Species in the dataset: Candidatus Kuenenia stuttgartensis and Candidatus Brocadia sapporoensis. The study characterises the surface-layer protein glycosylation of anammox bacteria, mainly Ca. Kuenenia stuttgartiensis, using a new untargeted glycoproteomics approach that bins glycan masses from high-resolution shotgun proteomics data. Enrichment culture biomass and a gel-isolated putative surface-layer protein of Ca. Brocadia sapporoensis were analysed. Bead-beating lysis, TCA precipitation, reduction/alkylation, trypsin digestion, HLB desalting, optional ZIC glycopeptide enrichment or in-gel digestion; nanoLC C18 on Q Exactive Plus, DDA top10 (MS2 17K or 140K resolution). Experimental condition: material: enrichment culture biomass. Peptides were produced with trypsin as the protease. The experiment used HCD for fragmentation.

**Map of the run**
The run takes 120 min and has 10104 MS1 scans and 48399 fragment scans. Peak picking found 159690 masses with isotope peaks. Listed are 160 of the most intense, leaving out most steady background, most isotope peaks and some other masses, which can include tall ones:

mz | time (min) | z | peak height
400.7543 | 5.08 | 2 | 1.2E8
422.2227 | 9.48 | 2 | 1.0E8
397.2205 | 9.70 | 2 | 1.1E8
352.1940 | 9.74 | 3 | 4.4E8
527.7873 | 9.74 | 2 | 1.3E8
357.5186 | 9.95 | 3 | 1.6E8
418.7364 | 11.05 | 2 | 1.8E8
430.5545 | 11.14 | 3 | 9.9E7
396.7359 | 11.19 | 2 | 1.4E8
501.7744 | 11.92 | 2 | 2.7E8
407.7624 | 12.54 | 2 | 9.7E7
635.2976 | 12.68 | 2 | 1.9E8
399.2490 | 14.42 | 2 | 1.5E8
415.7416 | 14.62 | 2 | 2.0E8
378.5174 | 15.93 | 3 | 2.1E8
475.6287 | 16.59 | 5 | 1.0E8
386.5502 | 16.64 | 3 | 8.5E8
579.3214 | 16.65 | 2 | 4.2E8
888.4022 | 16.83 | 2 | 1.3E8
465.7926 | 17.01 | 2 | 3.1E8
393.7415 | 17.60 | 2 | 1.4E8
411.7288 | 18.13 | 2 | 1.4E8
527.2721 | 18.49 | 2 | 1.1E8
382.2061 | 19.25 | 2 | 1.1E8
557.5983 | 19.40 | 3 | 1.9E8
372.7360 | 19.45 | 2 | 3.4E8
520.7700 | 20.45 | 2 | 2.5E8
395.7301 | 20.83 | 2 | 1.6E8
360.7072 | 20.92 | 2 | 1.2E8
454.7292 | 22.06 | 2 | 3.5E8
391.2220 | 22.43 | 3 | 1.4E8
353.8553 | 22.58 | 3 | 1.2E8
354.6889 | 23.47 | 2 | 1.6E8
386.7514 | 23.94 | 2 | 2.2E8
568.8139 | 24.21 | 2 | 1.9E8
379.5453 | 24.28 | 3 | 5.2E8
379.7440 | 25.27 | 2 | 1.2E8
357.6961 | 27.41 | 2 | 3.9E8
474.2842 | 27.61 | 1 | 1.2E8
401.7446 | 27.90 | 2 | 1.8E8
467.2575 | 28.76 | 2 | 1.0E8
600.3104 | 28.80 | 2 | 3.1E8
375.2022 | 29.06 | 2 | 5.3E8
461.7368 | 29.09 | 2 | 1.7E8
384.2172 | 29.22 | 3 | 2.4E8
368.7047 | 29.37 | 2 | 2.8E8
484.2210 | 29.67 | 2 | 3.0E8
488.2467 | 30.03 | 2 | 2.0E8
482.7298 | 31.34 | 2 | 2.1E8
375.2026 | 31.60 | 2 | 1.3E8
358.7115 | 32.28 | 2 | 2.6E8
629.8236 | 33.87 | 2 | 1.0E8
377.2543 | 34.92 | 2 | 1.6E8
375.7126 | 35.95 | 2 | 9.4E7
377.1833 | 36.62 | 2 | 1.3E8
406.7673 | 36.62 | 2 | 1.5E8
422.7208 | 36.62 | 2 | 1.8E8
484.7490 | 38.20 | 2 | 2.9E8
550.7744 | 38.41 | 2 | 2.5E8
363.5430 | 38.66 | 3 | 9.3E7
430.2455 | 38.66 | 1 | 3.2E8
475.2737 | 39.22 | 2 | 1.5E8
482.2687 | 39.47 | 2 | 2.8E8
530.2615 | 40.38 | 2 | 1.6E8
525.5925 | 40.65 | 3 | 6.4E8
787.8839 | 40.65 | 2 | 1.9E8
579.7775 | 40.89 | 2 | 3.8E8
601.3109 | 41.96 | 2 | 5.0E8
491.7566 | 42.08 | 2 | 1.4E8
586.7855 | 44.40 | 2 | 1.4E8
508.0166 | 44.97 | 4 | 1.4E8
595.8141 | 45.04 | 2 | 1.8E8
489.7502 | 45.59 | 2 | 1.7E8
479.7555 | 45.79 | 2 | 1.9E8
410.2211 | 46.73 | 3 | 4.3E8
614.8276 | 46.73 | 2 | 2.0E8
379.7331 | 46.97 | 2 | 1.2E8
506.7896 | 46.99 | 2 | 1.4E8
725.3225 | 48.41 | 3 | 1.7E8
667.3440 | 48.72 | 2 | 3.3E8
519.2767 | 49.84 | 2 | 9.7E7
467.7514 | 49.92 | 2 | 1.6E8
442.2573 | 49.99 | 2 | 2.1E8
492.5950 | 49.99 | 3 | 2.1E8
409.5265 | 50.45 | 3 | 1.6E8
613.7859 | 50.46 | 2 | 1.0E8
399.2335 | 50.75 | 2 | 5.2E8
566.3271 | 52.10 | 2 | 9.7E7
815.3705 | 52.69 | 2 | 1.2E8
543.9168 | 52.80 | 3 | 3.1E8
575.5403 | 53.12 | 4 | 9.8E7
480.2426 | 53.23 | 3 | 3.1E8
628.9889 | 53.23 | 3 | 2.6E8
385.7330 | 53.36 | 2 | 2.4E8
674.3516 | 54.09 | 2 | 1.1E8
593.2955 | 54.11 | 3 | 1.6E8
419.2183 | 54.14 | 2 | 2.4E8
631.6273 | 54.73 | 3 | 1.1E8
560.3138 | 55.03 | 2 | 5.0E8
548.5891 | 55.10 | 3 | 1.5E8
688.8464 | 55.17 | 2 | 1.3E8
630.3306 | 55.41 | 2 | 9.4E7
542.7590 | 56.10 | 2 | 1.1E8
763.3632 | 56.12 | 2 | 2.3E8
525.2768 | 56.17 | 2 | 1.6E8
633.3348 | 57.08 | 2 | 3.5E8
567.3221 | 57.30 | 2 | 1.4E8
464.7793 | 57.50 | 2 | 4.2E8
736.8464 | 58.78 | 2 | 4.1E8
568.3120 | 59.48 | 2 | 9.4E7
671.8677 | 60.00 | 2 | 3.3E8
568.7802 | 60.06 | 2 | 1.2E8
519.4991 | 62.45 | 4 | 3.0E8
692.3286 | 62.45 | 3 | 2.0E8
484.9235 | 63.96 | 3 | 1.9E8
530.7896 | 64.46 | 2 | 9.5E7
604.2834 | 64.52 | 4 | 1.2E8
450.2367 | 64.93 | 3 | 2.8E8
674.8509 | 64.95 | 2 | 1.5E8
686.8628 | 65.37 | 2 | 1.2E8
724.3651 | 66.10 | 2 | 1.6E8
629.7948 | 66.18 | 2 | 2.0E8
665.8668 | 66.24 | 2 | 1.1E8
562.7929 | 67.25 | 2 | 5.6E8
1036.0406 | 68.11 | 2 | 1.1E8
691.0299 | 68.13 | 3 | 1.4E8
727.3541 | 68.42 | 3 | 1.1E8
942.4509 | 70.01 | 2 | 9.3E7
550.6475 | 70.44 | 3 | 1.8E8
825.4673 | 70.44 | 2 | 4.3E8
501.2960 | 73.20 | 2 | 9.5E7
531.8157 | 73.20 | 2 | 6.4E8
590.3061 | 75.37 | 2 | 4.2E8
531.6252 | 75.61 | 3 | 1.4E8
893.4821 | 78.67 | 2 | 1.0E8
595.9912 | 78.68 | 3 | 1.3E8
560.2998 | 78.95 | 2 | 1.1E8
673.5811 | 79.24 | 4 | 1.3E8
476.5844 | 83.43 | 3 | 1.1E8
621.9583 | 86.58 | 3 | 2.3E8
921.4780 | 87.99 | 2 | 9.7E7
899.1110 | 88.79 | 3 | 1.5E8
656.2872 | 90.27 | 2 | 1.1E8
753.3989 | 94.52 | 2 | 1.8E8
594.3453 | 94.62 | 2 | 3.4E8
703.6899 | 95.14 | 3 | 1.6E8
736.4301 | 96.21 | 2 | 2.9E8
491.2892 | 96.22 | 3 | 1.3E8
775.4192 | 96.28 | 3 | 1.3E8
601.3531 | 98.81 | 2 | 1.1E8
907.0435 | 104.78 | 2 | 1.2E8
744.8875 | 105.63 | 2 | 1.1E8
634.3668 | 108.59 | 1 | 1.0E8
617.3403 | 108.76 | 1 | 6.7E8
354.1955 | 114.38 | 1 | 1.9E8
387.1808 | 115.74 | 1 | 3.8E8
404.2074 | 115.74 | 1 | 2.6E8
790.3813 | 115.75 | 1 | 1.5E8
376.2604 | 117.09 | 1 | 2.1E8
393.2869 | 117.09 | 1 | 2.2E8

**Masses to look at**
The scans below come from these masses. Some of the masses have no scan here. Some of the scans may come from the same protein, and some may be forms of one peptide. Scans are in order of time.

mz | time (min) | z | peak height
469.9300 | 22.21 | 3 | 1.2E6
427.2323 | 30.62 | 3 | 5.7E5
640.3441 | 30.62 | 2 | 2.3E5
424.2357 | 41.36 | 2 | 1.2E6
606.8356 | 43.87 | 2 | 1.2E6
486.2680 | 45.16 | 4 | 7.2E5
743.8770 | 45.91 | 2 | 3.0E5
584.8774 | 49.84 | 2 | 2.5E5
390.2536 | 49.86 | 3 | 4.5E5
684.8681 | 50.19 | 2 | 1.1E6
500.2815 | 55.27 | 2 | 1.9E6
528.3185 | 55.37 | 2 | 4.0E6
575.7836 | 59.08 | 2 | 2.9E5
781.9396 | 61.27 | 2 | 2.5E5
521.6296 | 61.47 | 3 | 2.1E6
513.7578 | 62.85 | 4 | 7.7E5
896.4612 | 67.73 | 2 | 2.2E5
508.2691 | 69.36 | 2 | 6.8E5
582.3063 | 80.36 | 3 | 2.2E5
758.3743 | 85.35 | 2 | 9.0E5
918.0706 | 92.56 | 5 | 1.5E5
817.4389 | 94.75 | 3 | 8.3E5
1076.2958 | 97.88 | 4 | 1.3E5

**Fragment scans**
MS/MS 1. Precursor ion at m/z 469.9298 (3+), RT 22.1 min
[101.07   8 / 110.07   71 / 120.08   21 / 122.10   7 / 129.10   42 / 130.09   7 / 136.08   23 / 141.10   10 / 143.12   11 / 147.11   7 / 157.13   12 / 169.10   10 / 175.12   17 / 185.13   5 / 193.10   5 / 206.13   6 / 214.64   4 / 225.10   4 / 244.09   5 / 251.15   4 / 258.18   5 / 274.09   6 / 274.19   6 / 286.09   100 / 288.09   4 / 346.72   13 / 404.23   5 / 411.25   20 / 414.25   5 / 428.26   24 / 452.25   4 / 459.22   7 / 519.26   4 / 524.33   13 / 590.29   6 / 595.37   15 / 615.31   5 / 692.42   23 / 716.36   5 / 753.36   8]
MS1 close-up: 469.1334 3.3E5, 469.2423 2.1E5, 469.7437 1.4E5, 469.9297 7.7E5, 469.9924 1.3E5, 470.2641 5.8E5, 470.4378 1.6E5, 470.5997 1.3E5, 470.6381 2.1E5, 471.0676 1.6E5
Ions assigned:
175.12	y(1)
274.19	y(2)
411.25	y(3)
206.13	y(3)(2+)
524.33	y(4)
595.37	y(5)
692.42	y(6)
346.72	y(6)(2+)
459.22	b(4)
615.31	b(6)
716.36	b(7)
101.07	imm(Q)
110.07	imm(H)
Candidate: KSDQVGTPAIHVR (firm)
From: Similar to ResB-like c-type cytochrome synthesis protein (resB, Q1PZJ2, Kuenenia stuttgartiensis)

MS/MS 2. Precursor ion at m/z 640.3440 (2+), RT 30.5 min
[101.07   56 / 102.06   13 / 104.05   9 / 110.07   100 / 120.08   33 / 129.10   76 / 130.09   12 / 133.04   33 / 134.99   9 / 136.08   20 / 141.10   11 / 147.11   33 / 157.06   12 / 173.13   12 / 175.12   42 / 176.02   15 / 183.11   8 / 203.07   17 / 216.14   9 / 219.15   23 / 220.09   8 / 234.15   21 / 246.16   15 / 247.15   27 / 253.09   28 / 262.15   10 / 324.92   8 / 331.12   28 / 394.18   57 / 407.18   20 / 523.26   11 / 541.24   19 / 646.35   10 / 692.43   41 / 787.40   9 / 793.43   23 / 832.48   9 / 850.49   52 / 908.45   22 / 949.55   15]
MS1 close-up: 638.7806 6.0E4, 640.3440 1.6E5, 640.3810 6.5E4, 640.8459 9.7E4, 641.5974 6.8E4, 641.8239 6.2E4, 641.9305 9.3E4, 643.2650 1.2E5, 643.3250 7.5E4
Against scan 1, the neutral mass is about 128.09 Da lighter. The peaks in common include that scan's y(1) and y(6). Shifted by that mass: that scan's b(4) to 331.12 (b(3) here).
Ions assigned:
175.12	y(1)
692.43	y(6)
850.49	y(8)
949.55	y(9)
203.07	b(2)
331.12	b(3)
832.48	y(8)-H2O
101.07	imm(Q)
110.07	imm(H)
Candidate: SDQVGTPAIHVR (good)
From: Similar to ResB-like c-type cytochrome synthesis protein (resB, Q1PZJ2, Kuenenia stuttgartiensis)

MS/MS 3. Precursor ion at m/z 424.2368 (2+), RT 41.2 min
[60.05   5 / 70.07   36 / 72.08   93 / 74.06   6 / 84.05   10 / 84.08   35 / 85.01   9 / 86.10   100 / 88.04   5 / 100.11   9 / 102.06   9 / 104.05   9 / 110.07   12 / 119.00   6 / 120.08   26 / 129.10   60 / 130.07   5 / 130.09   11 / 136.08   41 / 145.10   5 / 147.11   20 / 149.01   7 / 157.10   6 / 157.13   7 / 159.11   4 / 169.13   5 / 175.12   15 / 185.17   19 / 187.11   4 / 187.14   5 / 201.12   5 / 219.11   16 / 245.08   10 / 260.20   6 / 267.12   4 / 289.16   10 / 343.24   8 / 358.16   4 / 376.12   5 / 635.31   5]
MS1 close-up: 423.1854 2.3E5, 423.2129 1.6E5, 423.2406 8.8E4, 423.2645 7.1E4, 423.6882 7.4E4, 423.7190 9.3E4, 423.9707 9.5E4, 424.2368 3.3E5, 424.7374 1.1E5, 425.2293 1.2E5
Ions assigned:
147.11	y(1)
260.20	y(2)
635.31	y(5)
129.10	y(1)-H2O
130.09	y(1)-NH3
185.17	a(2)
358.16	LDE internal
376.12	DEM internal
72.08	imm(V)
84.05	imm(E-H2O)
84.08	imm(K-NH3)
86.10	imm(L/I)
88.04	imm(D)
102.06	imm(E)
104.05	imm(M)
Candidate: VLDEMLK (tentative)
From: Adenylate kinase (adk, Q1Q156, Kuenenia stuttgartiensis), if the peptide is right

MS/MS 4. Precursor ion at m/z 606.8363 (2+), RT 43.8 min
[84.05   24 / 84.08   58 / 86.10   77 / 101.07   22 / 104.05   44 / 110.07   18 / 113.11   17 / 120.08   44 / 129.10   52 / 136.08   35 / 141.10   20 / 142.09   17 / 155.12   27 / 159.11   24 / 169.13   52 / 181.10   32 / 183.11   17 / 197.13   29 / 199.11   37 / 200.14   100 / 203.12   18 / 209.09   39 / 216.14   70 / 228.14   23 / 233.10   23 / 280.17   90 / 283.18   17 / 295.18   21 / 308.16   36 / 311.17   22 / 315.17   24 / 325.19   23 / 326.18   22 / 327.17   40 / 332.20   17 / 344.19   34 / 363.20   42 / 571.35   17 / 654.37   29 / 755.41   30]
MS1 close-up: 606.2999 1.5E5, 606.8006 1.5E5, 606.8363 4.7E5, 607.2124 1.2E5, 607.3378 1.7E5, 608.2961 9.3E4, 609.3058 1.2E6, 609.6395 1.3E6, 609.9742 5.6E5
Ions assigned:
571.35	y(5)
228.14	b(2)
129.10	y(1)-H2O
311.17	b(3)-H2O
200.14	a(2)
84.08	imm(K-NH3)
86.10	imm(L/I)
Candidate: NITAGANPVDIK (tentative)
From: Chaperonin GroEL (groEL, A0A1V6LXJ1, Candidatus Brocadia), if the peptide is right

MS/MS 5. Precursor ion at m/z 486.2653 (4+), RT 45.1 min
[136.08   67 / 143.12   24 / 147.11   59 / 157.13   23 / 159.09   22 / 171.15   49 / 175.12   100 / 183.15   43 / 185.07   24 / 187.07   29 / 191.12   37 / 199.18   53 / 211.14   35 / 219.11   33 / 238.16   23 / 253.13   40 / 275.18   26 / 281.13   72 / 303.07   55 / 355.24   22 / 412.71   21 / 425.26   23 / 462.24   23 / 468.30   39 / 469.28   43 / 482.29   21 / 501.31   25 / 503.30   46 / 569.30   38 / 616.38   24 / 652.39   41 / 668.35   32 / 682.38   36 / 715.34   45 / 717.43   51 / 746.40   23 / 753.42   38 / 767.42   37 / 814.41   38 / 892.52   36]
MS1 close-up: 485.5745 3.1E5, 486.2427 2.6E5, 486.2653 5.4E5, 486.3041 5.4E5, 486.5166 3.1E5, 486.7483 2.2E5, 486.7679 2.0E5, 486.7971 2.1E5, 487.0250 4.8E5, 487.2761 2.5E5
Ions assigned:
147.11	y(1)
569.30	y(5)
682.38	y(6)
892.52	y(8)
238.16	b(3)-H2O
171.15	a(2)
136.08	imm(Y)
Candidate: VVGRDESLGHPLLYGTTK (tentative)
From: Segregation and condensation protein B (scpB, Q1Q5Y6, Kuenenia stuttgartiensis), if the peptide is right

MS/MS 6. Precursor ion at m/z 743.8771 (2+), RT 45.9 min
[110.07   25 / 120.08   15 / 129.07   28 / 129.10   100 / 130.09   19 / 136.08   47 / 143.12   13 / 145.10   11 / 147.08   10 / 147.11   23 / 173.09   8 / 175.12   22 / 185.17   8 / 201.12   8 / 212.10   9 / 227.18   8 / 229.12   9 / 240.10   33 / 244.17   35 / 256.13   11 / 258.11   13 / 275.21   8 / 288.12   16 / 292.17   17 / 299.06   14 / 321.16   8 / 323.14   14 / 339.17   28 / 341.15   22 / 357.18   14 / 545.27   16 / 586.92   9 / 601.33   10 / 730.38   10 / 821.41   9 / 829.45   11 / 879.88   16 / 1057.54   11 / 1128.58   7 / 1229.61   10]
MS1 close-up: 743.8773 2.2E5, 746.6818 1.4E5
Ions assigned:
147.11	y(1)
275.21	y(2)
601.33	y(4)
730.38	y(5)
829.45	y(6)
1057.54	y(8)
1128.58	y(9)
258.11	b(2)
129.10	y(1)-H2O
130.09	y(1)-NH3
240.10	b(2)-H2O
341.15	b(3)-H2O
288.12	TAD internal
136.08	imm(Y)
Candidate: EQTADLVEYYKK (firm)
From: Adenylate kinase (adk, Q1Q156, Kuenenia stuttgartiensis)

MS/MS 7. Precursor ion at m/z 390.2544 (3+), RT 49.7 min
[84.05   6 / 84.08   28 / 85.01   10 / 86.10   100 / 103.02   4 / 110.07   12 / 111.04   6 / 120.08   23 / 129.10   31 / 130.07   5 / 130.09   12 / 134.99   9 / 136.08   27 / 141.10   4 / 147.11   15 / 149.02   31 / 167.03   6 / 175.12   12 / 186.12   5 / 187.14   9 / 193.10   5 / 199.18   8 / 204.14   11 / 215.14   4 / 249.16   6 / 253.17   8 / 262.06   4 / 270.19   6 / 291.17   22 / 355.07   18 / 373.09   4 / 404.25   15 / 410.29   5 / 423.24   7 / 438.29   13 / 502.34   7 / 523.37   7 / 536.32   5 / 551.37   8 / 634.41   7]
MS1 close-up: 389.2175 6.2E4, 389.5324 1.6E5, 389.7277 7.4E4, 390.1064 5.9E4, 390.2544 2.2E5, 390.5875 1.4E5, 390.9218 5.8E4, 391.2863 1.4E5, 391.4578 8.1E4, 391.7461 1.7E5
Ions assigned:
147.11	y(1)
204.14	y(2)
291.17	y(3)
404.25	y(4)
270.19	b(2)
438.29	b(4)
551.37	b(5)
129.10	y(1)-H2O
130.09	y(1)-NH3
186.12	y(2)-H2O
253.17	b(2)-NH3
175.12	b(3)-H2O(2+)
634.41	b(6)-H2O
410.29	a(4)
523.37	a(5)
187.14	LT-CO internal
215.14	LT internal
84.08	imm(K-NH3)
86.10	imm(L/I)
Candidate: LRPALTLLSGK (firm)
From: Putative octaprenyl diphosphate synthase (IspB, Q1Q7B3, Kuenenia stuttgartiensis)

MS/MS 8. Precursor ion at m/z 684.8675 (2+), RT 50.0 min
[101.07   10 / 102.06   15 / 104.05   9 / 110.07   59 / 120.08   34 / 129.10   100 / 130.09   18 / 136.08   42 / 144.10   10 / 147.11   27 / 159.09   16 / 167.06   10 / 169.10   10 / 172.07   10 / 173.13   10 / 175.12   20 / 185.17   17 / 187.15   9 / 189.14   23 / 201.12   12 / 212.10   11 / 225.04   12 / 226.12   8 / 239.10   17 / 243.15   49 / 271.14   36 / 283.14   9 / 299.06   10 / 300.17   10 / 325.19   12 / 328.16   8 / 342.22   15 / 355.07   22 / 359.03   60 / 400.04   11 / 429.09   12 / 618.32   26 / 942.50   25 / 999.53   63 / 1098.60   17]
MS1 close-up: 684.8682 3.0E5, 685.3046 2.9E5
Ions assigned:
175.12	y(1)
618.32	y(6)
942.50	y(9)
999.53	y(10)
1098.60	y(11)
172.07	b(3)
271.14	b(4)
243.15	a(4)
325.19	PNL internal
Candidate: GGGVVGPNLATVGDR (good)
From: Cytochrome c domain-containing protein (BIY37_11670, A0A1V6LXE2, Candidatus Brocadia)

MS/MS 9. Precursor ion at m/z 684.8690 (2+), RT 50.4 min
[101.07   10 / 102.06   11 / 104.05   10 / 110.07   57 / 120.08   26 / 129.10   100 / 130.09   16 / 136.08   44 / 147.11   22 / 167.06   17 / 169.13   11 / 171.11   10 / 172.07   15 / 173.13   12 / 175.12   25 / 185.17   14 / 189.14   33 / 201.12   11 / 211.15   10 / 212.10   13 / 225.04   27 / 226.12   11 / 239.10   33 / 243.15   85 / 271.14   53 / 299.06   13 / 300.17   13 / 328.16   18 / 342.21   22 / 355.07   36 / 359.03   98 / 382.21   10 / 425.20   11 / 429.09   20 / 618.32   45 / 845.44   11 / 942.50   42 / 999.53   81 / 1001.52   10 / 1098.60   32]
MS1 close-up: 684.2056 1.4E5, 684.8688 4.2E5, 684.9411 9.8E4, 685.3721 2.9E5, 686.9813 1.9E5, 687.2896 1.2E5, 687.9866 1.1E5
The same precursor as scan 8 and at about the same time. Recurring here: scan 8's b(3), b(4), y(1), y(6), y(9), y(10) and y(11).
Ions assigned:
175.12	y(1)
618.32	y(6)
942.50	y(9)
999.53	y(10)
1098.60	y(11)
172.07	b(3)
271.14	b(4)
243.15	a(4)
382.21	GPNL internal
Candidate: GGGVVGPNLATVGDR (firm)
From: Cytochrome c domain-containing protein (BIY37_11670, A0A1V6LXE2, Candidatus Brocadia)

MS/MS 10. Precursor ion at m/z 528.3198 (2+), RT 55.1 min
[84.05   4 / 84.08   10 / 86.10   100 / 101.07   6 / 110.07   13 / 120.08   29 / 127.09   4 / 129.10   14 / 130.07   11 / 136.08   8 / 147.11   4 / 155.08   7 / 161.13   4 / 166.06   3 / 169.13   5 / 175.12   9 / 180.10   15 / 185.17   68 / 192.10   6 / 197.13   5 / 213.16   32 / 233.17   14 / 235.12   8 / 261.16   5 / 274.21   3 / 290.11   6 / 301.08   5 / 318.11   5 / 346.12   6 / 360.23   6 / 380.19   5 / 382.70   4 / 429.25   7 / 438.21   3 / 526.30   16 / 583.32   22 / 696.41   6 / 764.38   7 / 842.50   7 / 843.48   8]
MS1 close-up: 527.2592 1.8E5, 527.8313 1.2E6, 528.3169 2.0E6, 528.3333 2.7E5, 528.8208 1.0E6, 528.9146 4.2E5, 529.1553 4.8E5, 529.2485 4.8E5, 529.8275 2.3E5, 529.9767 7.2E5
Ions assigned:
147.11	y(1)
429.25	y(5)
526.30	y(6)
583.32	y(7)
696.41	y(8)
843.48	y(9)
213.16	b(2)
360.23	b(3)
129.10	y(1)-H2O
185.17	a(2)
127.09	GP-CO internal
155.08	GP internal
233.17	FL-CO internal
261.16	FL internal
380.19	PPGAG internal
84.08	imm(K-NH3)
86.10	imm(L/I)
120.08	imm(F)
Candidate: IVFLGPPGAGK (firm)
From: Adenylate kinase (adk, Q1Q156, Kuenenia stuttgartiensis)

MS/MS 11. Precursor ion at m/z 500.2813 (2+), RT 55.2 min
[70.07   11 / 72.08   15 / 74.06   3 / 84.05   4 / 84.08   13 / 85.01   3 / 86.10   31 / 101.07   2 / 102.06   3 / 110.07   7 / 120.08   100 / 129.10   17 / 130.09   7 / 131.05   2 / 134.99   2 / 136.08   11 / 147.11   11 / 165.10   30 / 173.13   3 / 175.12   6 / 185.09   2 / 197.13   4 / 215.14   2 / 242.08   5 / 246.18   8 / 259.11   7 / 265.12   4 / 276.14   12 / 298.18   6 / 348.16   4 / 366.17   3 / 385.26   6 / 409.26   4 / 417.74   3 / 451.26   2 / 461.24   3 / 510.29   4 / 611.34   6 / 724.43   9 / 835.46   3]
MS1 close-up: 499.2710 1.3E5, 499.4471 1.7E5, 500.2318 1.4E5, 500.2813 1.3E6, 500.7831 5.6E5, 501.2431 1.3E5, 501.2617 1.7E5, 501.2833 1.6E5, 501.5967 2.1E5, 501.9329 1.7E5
Ions assigned:
147.11	y(1)
246.18	y(2)
510.29	y(4)
611.34	y(5)
724.43	y(6)
276.14	b(2)
129.10	y(1)-H2O
130.09	y(1)-NH3
835.46	y(7)-NH3
417.74	y(7)-H2O(2+)
259.11	b(2)-NH3
197.13	LT-H2O internal
215.14	LT internal
265.12	TY internal
348.16	TTY-H2O internal
366.17	TTY internal
72.08	imm(V)
74.06	imm(T)
84.05	imm(Q-NH3)
84.08	imm(K-NH3)
86.10	imm(L/I)
101.07	imm(Q)
120.08	imm(F)
136.08	imm(Y)
Candidate: FQLTTYVK (firm)
From: Similar to ResB-like c-type cytochrome synthesis protein (resB, Q1PZJ2, Kuenenia stuttgartiensis)

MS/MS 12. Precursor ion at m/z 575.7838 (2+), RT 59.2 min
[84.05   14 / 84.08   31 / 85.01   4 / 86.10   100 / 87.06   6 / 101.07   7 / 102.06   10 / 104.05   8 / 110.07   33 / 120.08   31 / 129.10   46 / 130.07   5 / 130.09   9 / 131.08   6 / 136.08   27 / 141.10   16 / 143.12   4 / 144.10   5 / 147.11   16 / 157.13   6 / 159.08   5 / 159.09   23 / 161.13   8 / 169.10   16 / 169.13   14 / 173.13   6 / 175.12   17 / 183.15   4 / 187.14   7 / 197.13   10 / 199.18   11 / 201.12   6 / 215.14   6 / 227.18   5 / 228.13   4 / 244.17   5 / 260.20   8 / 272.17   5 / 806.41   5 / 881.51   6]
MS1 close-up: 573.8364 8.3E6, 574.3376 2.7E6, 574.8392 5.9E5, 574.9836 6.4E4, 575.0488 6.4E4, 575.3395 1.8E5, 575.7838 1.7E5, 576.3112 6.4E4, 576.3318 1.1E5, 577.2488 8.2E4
Ions assigned:
147.11	y(1)
806.41	y(8)
159.08	b(2)
129.10	y(1)-H2O
130.09	y(1)-NH3
131.08	a(2)
84.05	imm(E-H2O)
84.08	imm(K-NH3)
86.10	imm(L/I)
102.06	imm(E)
104.05	imm(M)
159.09	imm(W)
Candidate: SAWALASMGEK (good)
From: Putative glycerophosphodiester phosphodiesterase (glpQ, Q1Q2H4, Kuenenia stuttgartiensis)

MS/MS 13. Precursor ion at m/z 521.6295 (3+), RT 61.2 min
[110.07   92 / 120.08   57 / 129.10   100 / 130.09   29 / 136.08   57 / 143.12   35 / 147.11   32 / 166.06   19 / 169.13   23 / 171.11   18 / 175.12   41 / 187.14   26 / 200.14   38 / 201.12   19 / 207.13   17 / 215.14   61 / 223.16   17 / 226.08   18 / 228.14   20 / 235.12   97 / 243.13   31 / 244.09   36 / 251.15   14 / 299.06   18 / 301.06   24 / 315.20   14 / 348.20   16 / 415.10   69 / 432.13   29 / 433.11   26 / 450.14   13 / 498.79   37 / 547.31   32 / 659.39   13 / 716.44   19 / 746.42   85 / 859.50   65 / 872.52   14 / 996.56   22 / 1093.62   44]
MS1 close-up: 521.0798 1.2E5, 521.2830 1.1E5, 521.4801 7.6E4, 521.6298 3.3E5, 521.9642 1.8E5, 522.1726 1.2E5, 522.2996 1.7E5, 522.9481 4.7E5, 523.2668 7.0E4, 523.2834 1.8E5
Ions assigned:
175.12	y(1)
659.39	y(6)
746.42	y(7)
859.50	y(8)
996.56	y(9)
498.79	y(9)(2+)
1093.62	y(10)
547.31	y(10)(2+)
243.13	b(2)
215.14	a(2)
348.20	IPH internal
110.07	imm(H)
Candidate: IENIPHISSGNLLR (firm)
From: Adenylate kinase (adk, Q1Q156, Kuenenia stuttgartiensis)

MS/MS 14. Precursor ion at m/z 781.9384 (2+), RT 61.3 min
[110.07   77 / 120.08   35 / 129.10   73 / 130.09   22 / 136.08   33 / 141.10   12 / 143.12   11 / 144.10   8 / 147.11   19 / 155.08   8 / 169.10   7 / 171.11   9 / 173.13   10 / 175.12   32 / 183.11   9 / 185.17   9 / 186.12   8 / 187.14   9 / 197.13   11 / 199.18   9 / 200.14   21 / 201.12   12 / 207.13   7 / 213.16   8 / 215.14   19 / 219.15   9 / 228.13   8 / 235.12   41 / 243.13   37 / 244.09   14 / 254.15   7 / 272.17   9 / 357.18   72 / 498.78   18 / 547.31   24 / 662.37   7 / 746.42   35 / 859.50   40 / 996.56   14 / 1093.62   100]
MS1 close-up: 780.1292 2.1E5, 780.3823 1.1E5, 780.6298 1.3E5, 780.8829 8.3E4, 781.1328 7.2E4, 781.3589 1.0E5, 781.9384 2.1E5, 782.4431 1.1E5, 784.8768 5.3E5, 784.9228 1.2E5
Same neutral mass as scan 13, at another charge and at about the same time. Recurring here: that scan's b(2), y(1), y(7), y(8), y(9), y(9)(2+), y(10) and y(10)(2+).
Ions assigned:
175.12	y(1)
746.42	y(7)
859.50	y(8)
996.56	y(9)
498.78	y(9)(2+)
1093.62	y(10)
547.31	y(10)(2+)
243.13	b(2)
357.18	b(3)
215.14	a(2)
173.13	IS-CO internal
183.11	IS-H2O internal
200.14	NI-CO internal
201.12	IS internal
207.13	PH-CO internal
228.13	NI internal
235.12	PH internal
244.09	EN internal
110.07	imm(H)
Candidate: IENIPHISSGNLLR (firm)
From: Adenylate kinase (adk, Q1Q156, Kuenenia stuttgartiensis)

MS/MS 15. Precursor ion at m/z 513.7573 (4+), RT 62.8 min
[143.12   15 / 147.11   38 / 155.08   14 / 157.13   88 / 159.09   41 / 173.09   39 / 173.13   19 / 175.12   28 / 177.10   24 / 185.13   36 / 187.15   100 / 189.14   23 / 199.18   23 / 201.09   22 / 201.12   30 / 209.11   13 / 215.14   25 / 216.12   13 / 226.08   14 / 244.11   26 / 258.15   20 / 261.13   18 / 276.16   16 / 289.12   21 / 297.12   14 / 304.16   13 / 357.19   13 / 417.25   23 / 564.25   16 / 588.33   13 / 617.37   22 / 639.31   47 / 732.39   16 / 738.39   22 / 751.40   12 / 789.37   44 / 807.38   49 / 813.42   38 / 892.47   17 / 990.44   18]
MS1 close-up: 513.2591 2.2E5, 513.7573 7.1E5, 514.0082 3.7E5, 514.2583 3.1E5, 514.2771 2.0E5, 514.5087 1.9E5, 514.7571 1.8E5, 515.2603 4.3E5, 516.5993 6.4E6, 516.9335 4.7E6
Ions assigned:
147.11	y(1)
276.16	y(2)
990.44	y(8)
564.25	y(9)(2+)
185.13	b(2)
258.15	y(2)-H2O
157.13	a(2)
357.19	GWL internal
159.09	imm(W)
Candidate: ALAEGWLLAHANNYHDEK (good)
From: Similar to ResB-like c-type cytochrome synthesis protein (resB, Q1PZJ2, Kuenenia stuttgartiensis)

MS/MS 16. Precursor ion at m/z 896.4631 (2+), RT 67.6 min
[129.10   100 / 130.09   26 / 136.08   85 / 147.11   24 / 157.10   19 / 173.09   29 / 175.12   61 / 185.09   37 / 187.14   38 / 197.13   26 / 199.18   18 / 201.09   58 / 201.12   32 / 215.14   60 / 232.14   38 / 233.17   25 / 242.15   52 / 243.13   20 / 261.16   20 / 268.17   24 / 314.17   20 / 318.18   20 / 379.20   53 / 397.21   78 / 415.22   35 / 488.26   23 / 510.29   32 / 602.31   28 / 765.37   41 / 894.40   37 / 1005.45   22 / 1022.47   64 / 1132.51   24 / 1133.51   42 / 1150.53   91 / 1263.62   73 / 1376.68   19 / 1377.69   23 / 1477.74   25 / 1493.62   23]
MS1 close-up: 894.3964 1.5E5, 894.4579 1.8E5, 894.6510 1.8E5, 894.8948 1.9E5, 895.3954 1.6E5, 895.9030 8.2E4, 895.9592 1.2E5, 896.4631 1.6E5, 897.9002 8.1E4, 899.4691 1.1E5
Ions assigned:
175.12	y(1)
232.14	y(2)
488.26	y(4)
602.31	y(5)
765.37	y(6)
894.40	y(7)
1022.47	y(8)
1150.53	y(9)
1263.62	y(10)
1376.68	y(11)
1477.74	y(12)
201.09	b(2)
314.17	b(3)
415.22	b(4)
1005.45	y(8)-NH3
1132.51	y(9)-H2O
1133.51	y(9)-NH3
397.21	b(4)-H2O
510.29	b(5)-H2O
173.09	a(2)
187.14	IT-CO internal
197.13	IT-H2O internal
215.14	IT internal
242.15	LQ internal
136.08	imm(Y)
1377.69	y(11) iso1
Candidate: EAITLLQQEYNQQGR at M+1 (firm)
From: Segregation and condensation protein B (scpB, Q1Q5Y6, Kuenenia stuttgartiensis)

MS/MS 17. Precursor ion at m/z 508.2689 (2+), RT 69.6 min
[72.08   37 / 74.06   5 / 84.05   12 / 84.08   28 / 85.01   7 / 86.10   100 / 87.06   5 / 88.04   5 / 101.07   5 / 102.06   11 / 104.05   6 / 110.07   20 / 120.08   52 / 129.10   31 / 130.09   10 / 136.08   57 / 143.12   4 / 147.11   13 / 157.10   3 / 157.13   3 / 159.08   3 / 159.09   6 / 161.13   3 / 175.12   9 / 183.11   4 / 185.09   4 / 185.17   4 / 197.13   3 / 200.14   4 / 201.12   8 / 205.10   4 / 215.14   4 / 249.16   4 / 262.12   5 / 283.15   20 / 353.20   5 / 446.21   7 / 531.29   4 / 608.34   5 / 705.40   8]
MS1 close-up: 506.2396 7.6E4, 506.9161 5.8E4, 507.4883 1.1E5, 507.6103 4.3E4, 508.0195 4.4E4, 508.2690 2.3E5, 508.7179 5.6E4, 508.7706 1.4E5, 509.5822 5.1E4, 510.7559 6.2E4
Ions assigned:
147.11	y(1)
608.34	y(5)
705.40	y(6)
353.20	y(6)(2+)
129.10	y(1)-H2O
130.09	y(1)-NH3
283.15	a(2)
157.10	PS-CO internal
185.09	PS internal
262.12	FN internal
446.21	PSFN internal
84.08	imm(K-NH3)
86.10	imm(L/I)
87.06	imm(N)
120.08	imm(F)
136.08	imm(Y)
Candidate: YFPSFNIK (good)
From: Similar to ResB-like c-type cytochrome synthesis protein (resB, Q1PZJ2, Kuenenia stuttgartiensis)

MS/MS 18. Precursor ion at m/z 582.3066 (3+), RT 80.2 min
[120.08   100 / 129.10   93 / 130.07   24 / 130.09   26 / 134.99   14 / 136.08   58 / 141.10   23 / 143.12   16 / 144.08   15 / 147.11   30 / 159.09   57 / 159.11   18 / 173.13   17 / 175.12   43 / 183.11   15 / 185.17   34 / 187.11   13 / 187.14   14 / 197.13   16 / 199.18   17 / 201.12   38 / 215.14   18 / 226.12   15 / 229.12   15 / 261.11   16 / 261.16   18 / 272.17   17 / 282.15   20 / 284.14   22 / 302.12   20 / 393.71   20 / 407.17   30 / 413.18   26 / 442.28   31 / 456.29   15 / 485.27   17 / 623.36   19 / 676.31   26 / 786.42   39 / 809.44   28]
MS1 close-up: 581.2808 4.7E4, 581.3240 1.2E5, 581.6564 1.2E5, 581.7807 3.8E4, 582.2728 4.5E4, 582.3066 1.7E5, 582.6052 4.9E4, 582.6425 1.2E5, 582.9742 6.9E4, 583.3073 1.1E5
Ions assigned:
147.11	y(1)
261.16	y(2)
786.42	y(6)
393.71	y(6)(2+)
485.27	b(4)
129.10	y(1)-H2O
130.09	y(1)-NH3
226.12	b(2)-H2O
413.18	PWE internal
159.09	imm(W)
Candidate: DKQILETMPWELNK (good)
From: Similar to ResB-like c-type cytochrome synthesis protein (resB, Q1PZJ2, Kuenenia stuttgartiensis)

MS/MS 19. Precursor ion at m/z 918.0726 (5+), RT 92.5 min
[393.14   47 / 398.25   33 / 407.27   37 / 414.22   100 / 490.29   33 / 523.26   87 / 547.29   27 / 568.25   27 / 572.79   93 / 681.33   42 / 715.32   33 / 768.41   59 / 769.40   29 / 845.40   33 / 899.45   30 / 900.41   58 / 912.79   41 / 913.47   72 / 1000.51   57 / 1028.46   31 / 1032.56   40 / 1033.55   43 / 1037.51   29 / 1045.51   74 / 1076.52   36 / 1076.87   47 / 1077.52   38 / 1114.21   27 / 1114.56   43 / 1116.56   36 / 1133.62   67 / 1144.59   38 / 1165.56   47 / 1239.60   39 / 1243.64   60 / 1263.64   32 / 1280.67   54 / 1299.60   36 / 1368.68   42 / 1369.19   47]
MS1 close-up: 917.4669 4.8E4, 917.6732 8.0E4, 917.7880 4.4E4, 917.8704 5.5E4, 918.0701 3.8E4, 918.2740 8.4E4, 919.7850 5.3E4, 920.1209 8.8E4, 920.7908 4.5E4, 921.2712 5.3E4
Ions assigned:
407.27	y(3)
899.45	y(16)(2+)
1368.68	y(24)(2+)
912.79	y(24)(3+)
1076.52	y(28)(3+)
1114.21	y(29)(3+)
398.25	b(3)
768.41	b(7)
1045.51	b(9)
523.26	b(9)(2+)
1144.59	b(10)
572.79	b(10)(2+)
1243.64	b(11)
913.47	b(8)-H2O
1028.46	b(9)-NH3
393.14	NDY internal
Candidate: QRIPGSEYNVVINDYVPDAELRQEPVNESDRPDNPAVFIK at M+3 (tentative)
From: Similar to ResB-like c-type cytochrome synthesis protein (resB, Q1PZJ2, Kuenenia stuttgartiensis), if the peptide is right

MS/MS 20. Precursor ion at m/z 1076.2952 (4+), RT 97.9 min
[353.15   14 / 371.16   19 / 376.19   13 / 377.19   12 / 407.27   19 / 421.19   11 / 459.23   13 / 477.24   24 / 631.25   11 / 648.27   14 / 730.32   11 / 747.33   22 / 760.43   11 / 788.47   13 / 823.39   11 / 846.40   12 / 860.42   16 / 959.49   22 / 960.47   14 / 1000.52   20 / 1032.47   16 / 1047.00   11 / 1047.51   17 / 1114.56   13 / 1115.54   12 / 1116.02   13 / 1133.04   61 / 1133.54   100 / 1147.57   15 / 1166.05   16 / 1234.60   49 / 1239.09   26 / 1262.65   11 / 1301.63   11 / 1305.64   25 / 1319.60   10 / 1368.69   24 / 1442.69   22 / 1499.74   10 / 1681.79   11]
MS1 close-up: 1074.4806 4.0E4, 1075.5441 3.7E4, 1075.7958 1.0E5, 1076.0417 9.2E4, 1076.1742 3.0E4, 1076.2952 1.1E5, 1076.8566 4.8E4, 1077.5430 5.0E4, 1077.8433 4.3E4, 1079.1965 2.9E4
Ions assigned:
407.27	y(3)
788.47	y(7)
1262.65	y(22)(2+)
1368.69	y(24)(2+)
1499.74	y(26)(2+)
860.42	b(8)
959.49	b(9)
1301.63	b(12)
1114.56	b(20)-NH3(2+)
Candidate: IPGSEYNVVINDYVPDAELRQEPVNESDRPDNPAVFIK at M+3 (tentative)
From: Similar to ResB-like c-type cytochrome synthesis protein (resB, Q1PZJ2, Kuenenia stuttgartiensis), if the peptide is right

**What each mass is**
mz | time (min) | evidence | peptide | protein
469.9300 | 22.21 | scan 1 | KSDQVGTPAIHVR | resB
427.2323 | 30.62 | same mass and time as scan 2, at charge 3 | SDQVGTPAIHVR | resB
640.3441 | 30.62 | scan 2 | SDQVGTPAIHVR | resB
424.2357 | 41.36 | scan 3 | VLDEMLK (uncertain) | adk, if the peptide is right
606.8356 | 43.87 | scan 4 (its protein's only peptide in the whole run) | NITAGANPVDIK (uncertain) | groEL, if the peptide is right (rests on one peptide)
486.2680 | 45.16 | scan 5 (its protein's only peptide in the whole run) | VVGRDESLGHPLLYGTTK (uncertain) | scpB, if the peptide is right (rests on one peptide)
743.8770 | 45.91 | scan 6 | EQTADLVEYYKK | adk
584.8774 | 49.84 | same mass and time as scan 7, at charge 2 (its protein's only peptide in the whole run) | LRPALTLLSGK | IspB (rests on one peptide)
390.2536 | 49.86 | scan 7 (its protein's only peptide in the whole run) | LRPALTLLSGK | IspB (rests on one peptide)
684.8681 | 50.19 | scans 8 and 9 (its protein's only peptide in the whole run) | GGGVVGPNLATVGDR | Cytochrome c domain-containing protein (A0A1V6LXE2) (rests on one peptide)
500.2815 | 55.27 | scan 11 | FQLTTYVK | resB
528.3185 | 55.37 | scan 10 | IVFLGPPGAGK | adk
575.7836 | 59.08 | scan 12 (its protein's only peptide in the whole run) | SAWALASMGEK | glpQ (rests on one peptide)
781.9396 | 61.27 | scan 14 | IENIPHISSGNLLR | adk
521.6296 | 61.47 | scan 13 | IENIPHISSGNLLR | adk
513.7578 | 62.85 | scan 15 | ALAEGWLLAHANNYHDEK | resB
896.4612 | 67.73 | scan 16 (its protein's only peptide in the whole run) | EAITLLQQEYNQQGR at M+1 | scpB (rests on one peptide)
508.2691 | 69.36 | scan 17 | YFPSFNIK | resB
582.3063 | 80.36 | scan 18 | DKQILETMPWELNK | resB
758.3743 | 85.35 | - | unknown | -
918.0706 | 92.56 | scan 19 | QRIPGSEYNVVINDYVPDAELRQEPVNESDRPDNPAVFIK at M+3 (uncertain) | resB, if the peptide is right
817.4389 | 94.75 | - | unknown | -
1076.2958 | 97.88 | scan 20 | IPGSEYNVVINDYVPDAELRQEPVNESDRPDNPAVFIK at M+3 (uncertain) | resB, if the peptide is right

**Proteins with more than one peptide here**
- Scans 1, 2, 11, 15, 17 and 18: 6 peptides of Similar to ResB-like c-type cytochrome synthesis protein (resB, Q1PZJ2, Kuenenia stuttgartiensis). These scans cover residues 201-208, 270-287, 440-453, 469-476 and 482-494 of its 629 residues. Scans 19 and 20 may belong here too.
- Scans 6, 10, 13 and 14: 3 peptides of Adenylate kinase (adk, Q1Q156, Kuenenia stuttgartiensis). These scans cover residues 3-13, 23-36 and 177-188 of its 225 residues. Scan 3 may belong here too.